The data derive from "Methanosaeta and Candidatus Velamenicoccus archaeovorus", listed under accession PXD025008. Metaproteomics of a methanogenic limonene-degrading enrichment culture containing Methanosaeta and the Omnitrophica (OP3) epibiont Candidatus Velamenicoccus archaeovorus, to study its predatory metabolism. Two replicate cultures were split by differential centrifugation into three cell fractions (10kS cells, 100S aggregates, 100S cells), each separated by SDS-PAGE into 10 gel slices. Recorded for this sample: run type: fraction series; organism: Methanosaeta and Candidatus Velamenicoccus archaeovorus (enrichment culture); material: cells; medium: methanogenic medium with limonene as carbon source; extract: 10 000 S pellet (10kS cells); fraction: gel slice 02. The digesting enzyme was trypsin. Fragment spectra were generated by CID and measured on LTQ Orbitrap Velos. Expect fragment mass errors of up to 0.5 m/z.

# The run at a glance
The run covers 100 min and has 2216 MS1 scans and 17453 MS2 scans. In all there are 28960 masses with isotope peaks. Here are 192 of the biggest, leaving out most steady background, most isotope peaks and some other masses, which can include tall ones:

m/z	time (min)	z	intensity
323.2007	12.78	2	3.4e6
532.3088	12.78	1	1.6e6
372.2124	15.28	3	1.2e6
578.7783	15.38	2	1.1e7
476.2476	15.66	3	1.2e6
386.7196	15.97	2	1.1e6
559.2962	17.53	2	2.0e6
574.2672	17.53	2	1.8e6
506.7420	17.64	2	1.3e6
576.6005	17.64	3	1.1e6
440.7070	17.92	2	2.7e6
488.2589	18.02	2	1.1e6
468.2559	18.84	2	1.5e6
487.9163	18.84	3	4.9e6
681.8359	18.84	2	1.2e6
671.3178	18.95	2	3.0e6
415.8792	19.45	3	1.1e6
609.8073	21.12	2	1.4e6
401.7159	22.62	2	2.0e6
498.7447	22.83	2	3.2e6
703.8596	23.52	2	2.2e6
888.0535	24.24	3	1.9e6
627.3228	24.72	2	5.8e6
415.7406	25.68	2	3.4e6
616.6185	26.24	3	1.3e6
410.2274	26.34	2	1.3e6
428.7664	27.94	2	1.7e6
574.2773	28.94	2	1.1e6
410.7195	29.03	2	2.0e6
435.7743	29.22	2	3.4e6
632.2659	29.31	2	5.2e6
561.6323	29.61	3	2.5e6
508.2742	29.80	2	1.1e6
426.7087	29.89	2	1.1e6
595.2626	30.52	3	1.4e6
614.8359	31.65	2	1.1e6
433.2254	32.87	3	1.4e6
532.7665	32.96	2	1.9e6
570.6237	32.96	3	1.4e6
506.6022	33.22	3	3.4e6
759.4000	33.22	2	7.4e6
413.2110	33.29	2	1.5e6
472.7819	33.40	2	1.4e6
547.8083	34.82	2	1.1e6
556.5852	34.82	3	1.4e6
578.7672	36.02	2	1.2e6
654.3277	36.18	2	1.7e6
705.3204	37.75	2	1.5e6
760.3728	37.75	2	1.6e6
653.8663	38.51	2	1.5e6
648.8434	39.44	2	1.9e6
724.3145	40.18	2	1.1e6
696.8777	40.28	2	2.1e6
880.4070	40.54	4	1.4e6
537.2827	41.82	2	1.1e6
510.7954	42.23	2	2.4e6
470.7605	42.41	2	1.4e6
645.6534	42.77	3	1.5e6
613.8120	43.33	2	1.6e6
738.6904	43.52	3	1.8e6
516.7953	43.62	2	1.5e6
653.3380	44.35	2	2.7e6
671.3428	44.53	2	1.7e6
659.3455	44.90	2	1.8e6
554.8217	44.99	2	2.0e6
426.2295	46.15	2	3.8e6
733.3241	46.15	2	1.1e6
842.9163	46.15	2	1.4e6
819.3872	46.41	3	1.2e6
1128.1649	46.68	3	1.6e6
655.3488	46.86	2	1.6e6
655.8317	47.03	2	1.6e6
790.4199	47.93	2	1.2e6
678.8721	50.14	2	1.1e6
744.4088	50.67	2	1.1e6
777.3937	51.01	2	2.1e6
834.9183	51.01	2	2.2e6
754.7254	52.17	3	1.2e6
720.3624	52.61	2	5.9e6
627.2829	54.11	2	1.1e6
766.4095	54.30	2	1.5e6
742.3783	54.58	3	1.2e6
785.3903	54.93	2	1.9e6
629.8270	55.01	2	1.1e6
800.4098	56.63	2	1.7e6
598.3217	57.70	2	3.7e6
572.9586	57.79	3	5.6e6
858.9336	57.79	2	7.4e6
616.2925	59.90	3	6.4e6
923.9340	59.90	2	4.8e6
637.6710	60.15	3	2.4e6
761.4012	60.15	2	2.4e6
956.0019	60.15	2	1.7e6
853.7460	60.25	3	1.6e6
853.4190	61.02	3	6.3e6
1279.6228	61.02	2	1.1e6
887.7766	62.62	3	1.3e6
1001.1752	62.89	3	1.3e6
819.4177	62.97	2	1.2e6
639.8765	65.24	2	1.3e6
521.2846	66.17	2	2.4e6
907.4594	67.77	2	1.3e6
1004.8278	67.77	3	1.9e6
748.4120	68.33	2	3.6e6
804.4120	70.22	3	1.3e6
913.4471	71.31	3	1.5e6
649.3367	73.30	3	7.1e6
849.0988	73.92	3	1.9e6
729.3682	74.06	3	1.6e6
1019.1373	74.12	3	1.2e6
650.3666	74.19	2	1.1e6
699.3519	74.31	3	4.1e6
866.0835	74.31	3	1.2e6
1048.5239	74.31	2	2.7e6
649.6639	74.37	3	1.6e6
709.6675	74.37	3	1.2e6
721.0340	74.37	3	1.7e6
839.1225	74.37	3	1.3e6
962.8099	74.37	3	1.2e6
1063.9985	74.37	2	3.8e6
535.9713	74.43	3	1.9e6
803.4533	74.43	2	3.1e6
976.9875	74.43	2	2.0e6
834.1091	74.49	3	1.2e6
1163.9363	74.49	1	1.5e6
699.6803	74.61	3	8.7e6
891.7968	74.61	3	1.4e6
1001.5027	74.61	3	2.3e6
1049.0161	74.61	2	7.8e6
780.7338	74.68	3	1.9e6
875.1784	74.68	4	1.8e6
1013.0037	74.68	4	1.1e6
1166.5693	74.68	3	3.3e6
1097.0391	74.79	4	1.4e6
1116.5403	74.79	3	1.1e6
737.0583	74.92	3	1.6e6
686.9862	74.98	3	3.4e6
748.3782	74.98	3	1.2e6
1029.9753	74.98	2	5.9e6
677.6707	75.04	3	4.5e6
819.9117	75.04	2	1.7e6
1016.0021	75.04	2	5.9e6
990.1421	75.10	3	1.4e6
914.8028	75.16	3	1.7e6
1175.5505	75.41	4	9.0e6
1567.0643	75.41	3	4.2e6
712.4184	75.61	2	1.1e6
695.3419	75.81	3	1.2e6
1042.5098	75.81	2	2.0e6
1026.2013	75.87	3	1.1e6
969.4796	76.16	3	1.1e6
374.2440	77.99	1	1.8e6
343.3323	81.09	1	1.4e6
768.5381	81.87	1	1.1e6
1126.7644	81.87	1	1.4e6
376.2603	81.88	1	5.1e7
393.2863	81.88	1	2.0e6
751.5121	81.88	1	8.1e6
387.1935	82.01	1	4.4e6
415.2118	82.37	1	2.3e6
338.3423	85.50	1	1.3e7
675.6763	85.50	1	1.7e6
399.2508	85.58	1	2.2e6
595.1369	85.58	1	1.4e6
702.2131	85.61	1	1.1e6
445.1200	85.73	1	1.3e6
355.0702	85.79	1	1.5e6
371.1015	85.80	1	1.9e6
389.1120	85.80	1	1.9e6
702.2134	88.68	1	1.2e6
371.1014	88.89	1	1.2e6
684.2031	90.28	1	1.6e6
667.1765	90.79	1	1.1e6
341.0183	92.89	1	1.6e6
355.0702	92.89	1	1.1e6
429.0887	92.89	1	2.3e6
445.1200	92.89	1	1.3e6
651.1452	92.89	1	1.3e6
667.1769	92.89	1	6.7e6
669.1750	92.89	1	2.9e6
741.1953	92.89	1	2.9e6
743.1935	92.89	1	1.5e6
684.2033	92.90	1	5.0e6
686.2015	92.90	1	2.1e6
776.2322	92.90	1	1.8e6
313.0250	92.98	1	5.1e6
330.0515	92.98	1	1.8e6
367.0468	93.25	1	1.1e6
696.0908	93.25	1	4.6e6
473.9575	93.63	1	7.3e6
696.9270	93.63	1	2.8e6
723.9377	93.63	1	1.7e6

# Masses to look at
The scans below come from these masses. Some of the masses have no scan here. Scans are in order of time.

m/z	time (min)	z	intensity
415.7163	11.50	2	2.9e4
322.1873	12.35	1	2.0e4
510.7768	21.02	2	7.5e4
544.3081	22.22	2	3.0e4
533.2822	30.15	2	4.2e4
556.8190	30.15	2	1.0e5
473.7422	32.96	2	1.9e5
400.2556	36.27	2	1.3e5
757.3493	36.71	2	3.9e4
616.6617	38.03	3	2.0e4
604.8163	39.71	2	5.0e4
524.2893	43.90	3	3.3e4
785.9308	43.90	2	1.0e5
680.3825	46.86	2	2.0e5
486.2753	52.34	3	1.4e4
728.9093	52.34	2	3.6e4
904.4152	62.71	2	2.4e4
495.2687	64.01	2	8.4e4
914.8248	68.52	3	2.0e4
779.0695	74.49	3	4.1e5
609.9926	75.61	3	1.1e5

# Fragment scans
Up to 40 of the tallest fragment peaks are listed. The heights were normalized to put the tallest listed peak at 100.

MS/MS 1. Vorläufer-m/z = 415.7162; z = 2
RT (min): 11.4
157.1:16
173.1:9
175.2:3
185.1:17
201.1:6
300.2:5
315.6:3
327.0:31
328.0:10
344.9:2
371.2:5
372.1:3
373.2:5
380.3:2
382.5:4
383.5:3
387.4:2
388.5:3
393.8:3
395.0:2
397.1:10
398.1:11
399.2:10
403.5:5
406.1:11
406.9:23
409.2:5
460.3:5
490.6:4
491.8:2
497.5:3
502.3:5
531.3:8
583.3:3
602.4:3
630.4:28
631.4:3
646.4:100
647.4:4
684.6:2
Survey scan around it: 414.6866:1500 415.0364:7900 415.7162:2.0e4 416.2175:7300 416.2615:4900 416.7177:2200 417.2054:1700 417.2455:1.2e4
Peptide call: AIDASPEK [99%]
Ion assignments: 646.4 y6; 406.9 precursor-H2O++; 185.1 b2; 157.1 a2; 531.3 y5; 300.2 b3; 371.2 b4; 460.3 y4; 373.2 y3; 647.4 y6 isotope; 380.3 y7++

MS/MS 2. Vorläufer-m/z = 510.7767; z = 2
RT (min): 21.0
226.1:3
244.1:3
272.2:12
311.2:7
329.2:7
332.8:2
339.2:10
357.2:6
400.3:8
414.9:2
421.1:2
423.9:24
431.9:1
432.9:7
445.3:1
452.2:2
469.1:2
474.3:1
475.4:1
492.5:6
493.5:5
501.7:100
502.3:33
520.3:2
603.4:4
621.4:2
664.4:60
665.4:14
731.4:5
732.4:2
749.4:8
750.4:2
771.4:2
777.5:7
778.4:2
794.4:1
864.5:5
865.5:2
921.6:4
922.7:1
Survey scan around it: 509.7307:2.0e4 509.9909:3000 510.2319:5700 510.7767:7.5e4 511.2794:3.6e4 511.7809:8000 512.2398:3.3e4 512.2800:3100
Peptide call: VGSIYTQPR [99%]
Ion assignments: 501.7 precursor-H2O++; 664.4 y5; 423.9 y7-H2O++; 665.4 y5 isotope; 272.2 y2; 339.2 b4-H2O; 400.3 y3; 749.4 b7; 432.9 y7++; 777.5 y6; 329.2 a4; 357.2 b4; 731.4 b7-H2O; 864.5 y7; 921.6 y8; 603.4 b6-H2O; 244.1 b3; 226.1 b3-H2O; 778.4 y6 isotope; 865.5 y7 isotope; 750.4 b7 isotope; 922.7 y8 isotope

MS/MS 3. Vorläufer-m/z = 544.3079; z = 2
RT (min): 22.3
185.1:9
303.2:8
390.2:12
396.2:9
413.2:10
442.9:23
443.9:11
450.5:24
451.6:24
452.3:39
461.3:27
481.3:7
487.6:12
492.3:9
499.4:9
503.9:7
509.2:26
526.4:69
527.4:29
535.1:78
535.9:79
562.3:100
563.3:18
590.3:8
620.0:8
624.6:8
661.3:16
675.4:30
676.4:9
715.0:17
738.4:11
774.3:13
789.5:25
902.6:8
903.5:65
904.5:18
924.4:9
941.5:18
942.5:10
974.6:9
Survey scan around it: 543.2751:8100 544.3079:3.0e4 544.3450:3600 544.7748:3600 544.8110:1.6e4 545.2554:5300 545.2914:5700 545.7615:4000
Peptide call: LANNLTASGVK [99%]
Ion assignments: 562.3 y6; 535.1 precursor-H2O++; 526.4 b5; 903.5 y9; 452.3 y9++; 675.4 y7; 527.4 b5 isotope; 461.3 y5; 509.2 b5-NH3; 789.5 y8; 563.3 y6 isotope; 904.5 y9 isotope; 941.5 b10; 390.2 y4; 942.5 b10 isotope; 413.2 b4; 676.4 y7 isotope; 924.4 b10-NH3; 396.2 b4-NH3; 185.1 b2; 974.6 y10; 303.2 y3

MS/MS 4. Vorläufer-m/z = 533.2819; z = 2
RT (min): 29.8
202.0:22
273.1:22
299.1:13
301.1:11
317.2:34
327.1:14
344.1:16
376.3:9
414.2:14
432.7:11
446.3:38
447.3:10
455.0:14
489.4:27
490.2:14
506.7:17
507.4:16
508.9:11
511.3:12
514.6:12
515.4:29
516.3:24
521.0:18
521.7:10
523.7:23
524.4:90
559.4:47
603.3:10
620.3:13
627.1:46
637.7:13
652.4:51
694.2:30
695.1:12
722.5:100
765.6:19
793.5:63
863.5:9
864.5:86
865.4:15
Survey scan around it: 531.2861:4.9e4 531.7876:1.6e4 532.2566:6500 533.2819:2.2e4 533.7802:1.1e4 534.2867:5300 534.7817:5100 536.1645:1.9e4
Peptide call: SNAAYLGIEK [99%]
Ion assignments: 722.5 y6; 524.4 precursor-H2O++; 864.5 y8; 793.5 y7; 559.4 y5; 446.3 y4; 202.0 b2; 273.1 b3; 507.4 b5; 344.1 b4; 865.4 y8 isotope; 327.1 b4-NH3; 620.3 b6; 603.3 b6-NH3; 447.3 y4 isotope

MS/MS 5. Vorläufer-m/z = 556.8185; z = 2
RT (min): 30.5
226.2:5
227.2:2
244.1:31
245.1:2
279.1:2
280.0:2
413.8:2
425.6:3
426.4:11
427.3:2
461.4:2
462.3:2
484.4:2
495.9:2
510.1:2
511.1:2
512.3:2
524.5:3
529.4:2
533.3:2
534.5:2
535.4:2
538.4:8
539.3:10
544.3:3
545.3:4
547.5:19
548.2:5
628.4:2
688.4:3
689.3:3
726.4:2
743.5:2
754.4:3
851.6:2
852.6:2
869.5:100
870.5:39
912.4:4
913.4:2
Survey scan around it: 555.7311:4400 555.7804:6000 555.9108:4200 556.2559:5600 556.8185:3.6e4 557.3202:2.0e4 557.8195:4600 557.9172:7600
Peptide call: no reliable match

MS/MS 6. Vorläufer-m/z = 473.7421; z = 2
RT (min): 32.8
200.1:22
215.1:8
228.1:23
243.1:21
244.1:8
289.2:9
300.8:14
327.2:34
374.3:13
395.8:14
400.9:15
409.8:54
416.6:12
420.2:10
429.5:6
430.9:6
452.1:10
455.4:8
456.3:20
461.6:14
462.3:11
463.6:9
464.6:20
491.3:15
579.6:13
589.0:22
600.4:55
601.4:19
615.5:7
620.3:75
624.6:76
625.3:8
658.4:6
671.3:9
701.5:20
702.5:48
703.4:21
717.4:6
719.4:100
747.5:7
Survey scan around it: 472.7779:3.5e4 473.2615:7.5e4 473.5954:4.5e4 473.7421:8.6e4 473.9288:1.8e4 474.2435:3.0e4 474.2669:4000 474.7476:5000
Peptide call: NLVEAMGGR [99%]
Ion assignments: 719.4 y7; 620.3 y6; 327.2 b3; 228.1 b2; 200.1 a2; 456.3 b4; 491.3 y5; 420.2 y4; 289.2 y3; 215.1 y2-NH3; 658.4 b6

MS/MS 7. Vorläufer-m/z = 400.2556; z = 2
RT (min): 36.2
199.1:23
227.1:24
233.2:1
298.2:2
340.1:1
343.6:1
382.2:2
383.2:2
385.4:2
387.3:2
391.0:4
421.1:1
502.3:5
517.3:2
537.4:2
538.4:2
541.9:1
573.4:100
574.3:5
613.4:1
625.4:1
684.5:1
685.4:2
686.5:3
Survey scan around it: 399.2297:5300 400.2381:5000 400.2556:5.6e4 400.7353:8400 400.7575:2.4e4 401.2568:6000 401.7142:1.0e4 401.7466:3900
Peptide call: IIADLVR [99%]
Ion assignments: 573.4 y5; 227.1 b2; 199.1 a2; 502.3 y4; 574.3 y5 isotope; 686.5 y6; 298.2 b3; 387.3 y3; 625.4 b6

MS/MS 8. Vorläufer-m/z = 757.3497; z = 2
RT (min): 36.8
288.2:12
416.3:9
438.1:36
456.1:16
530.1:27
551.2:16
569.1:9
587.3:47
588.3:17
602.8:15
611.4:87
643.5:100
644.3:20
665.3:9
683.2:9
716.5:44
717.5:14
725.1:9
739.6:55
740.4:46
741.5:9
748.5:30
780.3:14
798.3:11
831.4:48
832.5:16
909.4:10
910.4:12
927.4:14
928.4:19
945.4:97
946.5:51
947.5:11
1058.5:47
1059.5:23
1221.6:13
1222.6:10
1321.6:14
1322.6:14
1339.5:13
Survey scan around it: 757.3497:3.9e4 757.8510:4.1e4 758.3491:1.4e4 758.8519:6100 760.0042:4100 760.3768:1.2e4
Peptide call: EYYLNDEGNQIR [99%]
Ion assignments: 945.4 y8; 611.4 y10++; 946.5 y8 isotope; 831.4 y7; 587.3 y5; 1058.5 y9; 716.5 y6; 438.1 b3-H2O; 748.5 precursor-H2O++; 530.1 y4 or y9++; 1059.5 y9 isotope; 928.4 y8-NH3; 588.3 y5 isotope; 551.2 b4-H2O; 456.1 b3; 832.5 y7 isotope; 717.5 y6 isotope; 780.3 b6-H2O; 1321.6 b11-H2O; 927.4 b7; 1221.6 y10; 1339.5 b11; 288.2 y2; 910.4 b7-NH3; 798.3 b6; 1222.6 y10 isotope; 909.4 b7-H2O; 416.3 y3 or y7++; 683.2 b5; 665.3 b5-H2O

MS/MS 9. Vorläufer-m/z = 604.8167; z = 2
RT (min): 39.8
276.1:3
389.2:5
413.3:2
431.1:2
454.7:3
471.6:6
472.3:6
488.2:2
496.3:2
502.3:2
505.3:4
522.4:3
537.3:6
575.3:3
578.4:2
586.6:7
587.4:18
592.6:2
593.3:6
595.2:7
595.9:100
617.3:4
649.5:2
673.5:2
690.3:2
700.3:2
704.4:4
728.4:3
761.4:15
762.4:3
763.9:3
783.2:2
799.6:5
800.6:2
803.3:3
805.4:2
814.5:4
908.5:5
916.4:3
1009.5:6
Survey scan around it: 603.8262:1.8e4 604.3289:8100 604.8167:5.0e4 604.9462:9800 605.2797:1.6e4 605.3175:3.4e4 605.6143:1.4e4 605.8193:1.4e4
Peptide call: QATFGSDIITR [99%]
Ion assignments: 595.9 precursor-H2O++; 761.4 y7; 1009.5 y9; 389.2 y3; 908.5 y8; 704.4 y6; 617.3 y5; 276.1 y2; 575.3 b6-NH3; 803.3 b8-NH3; 762.4 y7 isotope; 454.7 y8++; 916.4 b9-NH3; 502.3 y4; 488.2 b5-NH3; 431.1 b4-NH3; 690.3 b7-NH3

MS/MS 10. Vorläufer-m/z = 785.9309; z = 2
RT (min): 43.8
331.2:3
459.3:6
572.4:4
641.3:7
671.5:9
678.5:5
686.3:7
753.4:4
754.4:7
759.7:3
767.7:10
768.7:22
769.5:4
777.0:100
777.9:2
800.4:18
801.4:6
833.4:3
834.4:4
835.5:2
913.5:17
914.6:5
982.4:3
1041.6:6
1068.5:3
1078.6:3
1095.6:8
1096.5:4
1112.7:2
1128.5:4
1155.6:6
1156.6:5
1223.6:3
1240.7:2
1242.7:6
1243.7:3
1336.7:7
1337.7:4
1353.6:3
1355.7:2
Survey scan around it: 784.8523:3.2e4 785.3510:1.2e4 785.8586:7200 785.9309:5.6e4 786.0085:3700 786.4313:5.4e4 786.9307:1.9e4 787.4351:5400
Peptide call: QSLSNQLNNLQIAK [99%]
Ion assignments: 777.0 precursor-H2O++; 800.4 y7; 913.5 y8; 1095.6 b10-NH3; 754.4 b7-NH3; 686.3 y6; 1336.7 b12-NH3; 641.3 b6-NH3; 1242.7 y11; 1155.6 y10; 801.4 y7 isotope; 459.3 y4; 1041.6 y9; 914.6 y8 isotope; 678.5 y12++; 1156.6 y10 isotope; 1096.5 b10-NH3 isotope; 753.4 b7-H2O; 572.4 y5; 331.2 y3; 982.4 b9-NH3; 1353.6 b12; 1243.7 y11 isotope; 1223.6 b11-NH3; 1240.7 b11; 1355.7 y12; 1112.7 b10

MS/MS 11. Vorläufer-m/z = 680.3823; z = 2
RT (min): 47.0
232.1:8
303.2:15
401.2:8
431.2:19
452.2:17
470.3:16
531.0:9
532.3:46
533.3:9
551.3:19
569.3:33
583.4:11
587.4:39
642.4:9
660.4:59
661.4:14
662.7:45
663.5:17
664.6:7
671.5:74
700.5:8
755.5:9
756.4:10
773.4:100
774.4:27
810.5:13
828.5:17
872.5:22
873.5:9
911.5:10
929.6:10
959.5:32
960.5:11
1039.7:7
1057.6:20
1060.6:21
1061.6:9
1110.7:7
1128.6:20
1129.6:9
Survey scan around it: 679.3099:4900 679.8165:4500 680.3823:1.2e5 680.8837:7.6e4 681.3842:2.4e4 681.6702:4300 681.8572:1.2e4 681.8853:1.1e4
Peptide call: VSITSVLQTQAGR [99%]
Ion assignments: 773.4 y7; 671.5 precursor-H2O++; 660.4 y6; 532.3 y5; 587.4 b6; 569.3 b6-H2O; 959.5 y9; 774.4 y7 isotope; 872.5 y8; 1060.6 y10; 1128.6 b11; 1057.6 b10; 431.2 y4; 828.5 b8; 470.3 b5-H2O; 303.2 y3; 661.4 y6 isotope; 810.5 b8-H2O; 960.5 y9 isotope; 929.6 b9; 756.4 y7-NH3; 911.5 b9-H2O; 873.5 y8 isotope; 755.5 y7-H2O; 1061.6 y10 isotope; 1129.6 b11 isotope; 533.3 y5 isotope; 642.4 y6-H2O; 531.0 y10++; 700.5 b7; 401.2 b4; 232.1 y2; 1039.7 b10-H2O; 1110.7 b11-H2O

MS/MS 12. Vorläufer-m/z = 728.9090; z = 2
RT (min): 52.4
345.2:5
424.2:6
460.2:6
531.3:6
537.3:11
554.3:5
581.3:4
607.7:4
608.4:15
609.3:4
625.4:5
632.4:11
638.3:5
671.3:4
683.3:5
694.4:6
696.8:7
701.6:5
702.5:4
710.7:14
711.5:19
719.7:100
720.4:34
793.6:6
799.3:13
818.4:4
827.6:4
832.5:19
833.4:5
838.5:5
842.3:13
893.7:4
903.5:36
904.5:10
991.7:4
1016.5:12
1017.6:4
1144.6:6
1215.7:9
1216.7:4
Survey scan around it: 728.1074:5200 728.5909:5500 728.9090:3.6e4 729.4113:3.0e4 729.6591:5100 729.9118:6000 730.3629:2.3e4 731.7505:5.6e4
Peptide call: QLAQIALSTADLGR [99%]
Ion assignments: 719.7 precursor-H2O++; 903.5 y9; 832.5 y8; 608.4 b6-NH3; 1016.5 y10; 632.4 y6; 537.3 b5-NH3; 904.5 y9 isotope; 1215.7 y12; 424.2 b4-NH3; 1144.6 y11; 531.3 y5; 460.2 y4; 345.2 y3; 554.3 b5; 625.4 b6; 833.4 y8 isotope; 1017.6 y10 isotope; 1216.7 y12 isotope; 609.3 b6-NH3 isotope

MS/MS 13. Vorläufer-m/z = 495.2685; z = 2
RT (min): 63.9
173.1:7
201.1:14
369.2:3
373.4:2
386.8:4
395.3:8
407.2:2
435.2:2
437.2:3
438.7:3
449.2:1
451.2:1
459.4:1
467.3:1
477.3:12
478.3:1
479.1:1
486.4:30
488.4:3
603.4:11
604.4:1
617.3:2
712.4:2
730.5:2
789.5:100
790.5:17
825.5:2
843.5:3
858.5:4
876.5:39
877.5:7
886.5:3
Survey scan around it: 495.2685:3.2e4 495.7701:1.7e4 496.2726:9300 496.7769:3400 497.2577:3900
Peptide call: ISWDDLIK [99%]
Ion assignments: 789.5 y6; 876.5 y7; 486.4 precursor-H2O++; 790.5 y6 isotope; 201.1 b2; 603.4 y5; 395.3 y6++; 173.1 a2; 877.5 y7 isotope; 858.5 y7-H2O; 369.2 b3-H2O; 843.5 b7; 438.7 y7++; 488.4 y4; 373.4 y3; 712.4 b6-H2O; 617.3 b5; 825.5 b7-H2O; 604.4 y5 isotope

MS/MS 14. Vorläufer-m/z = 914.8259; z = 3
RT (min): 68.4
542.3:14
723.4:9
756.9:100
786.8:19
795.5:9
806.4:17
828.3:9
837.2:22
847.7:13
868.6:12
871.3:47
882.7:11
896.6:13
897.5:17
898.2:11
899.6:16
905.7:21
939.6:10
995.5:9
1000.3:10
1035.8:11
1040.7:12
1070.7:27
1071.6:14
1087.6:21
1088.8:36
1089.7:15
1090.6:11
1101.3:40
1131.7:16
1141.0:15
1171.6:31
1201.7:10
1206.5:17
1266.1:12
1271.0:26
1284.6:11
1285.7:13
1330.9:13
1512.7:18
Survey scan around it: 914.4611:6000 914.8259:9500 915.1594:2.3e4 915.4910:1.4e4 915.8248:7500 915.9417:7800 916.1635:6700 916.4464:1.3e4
Peptide call: IVTEVPGVVSVTYNITPKPPSTMEAI [90%]
Ion assignments: 1101.3 y21++; 1171.6 y11; 1070.7 y10; 1271.0 b24++; 837.2 b16++; 786.8 b15++; 1131.7 b22-H2O++; 1141.0 b22++; 1071.6 y10 isotope; 542.3 b5; 1266.1 y24++; 1284.6 y12; 795.5 b8

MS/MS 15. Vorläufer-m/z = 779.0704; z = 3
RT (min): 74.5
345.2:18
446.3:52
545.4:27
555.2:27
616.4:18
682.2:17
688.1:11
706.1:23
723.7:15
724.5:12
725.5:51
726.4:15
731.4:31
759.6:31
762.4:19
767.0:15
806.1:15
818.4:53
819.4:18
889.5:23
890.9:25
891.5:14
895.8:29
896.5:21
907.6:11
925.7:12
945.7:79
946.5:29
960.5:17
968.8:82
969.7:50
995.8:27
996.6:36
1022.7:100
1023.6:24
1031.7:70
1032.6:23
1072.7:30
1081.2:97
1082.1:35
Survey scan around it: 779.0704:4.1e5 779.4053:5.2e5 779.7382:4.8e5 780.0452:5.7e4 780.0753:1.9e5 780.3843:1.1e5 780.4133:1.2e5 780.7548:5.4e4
Peptide call: AAMPALGLSLFSTDAASDAVTAVR [99%]
Ion assignments: 1022.7 b22-H2O++ or y21-H2O++; 1081.2 b23++; 945.7 b20++; 1031.7 y21++ or b22++; 818.4 y8; 446.3 y4; 725.5 b8; 759.6 b16++; 731.4 y7; 1072.7 b11; 895.8 b19++; 545.4 y5; 555.2 b6; 890.9 y18++; 889.5 y9; 706.1 y14++; 762.4 y15++; 616.4 y6; 345.2 y3; 819.4 y8 isotope; 960.5 y10; 806.1 y16++; 726.4 b8 isotope; 925.7 b10; 907.6 b10-H2O

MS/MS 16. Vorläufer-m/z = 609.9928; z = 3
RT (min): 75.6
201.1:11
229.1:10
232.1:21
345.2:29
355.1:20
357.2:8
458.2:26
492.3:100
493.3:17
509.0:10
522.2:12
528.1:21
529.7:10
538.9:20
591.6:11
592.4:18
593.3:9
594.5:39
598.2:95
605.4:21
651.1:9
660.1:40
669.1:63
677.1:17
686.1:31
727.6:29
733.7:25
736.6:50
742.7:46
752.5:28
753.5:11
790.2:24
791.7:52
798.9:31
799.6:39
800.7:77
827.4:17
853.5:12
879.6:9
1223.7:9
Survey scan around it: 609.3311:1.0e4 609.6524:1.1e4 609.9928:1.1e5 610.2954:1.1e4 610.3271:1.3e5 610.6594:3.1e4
Peptide call: DIQTPVSAYTFLFLGR [99%]
Ion assignments: 492.3 y4; 800.7 y14++; 669.1 b12++; 736.6 y13++; 742.7 b13++; 660.1 b12-H2O++; 798.9 b14++; 686.1 y12++; 727.6 y13-H2O++; 345.2 y3; 752.5 y6; 458.2 b4; 733.7 b13-H2O++; 790.2 b14-H2O++; 605.4 y5; 232.1 y2; 538.9 b10++; 827.4 b15++; 493.3 y4 isotope; 677.1 y12-H2O++; 853.5 y7; 201.1 a2; 753.5 y6 isotope; 509.0 y8++; 529.7 b10-H2O++; 229.1 b2; 1223.7 b11; 357.2 b3

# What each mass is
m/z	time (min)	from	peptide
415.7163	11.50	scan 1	AIDASPEK
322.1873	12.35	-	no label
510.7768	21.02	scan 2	VGSIYTQPR
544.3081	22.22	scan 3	LANNLTASGVK
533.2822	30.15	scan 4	SNAAYLGIEK
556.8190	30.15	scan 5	no label
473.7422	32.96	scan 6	NLVEAMGGR
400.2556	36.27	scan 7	IIADLVR
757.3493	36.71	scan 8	EYYLNDEGNQIR
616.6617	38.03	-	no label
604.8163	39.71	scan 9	QATFGSDIITR
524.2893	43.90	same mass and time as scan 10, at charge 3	QSLSNQLNNLQIAK
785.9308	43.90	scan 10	QSLSNQLNNLQIAK
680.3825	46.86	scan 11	VSITSVLQTQAGR
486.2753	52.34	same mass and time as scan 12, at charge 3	QLAQIALSTADLGR
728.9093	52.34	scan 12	QLAQIALSTADLGR
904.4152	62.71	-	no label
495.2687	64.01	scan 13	ISWDDLIK
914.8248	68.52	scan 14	IVTEVPGVVSVTYNITPKPPSTMEAI
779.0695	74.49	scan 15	AAMPALGLSLFSTDAASDAVTAVR
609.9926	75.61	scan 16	DIQTPVSAYTFLFLGR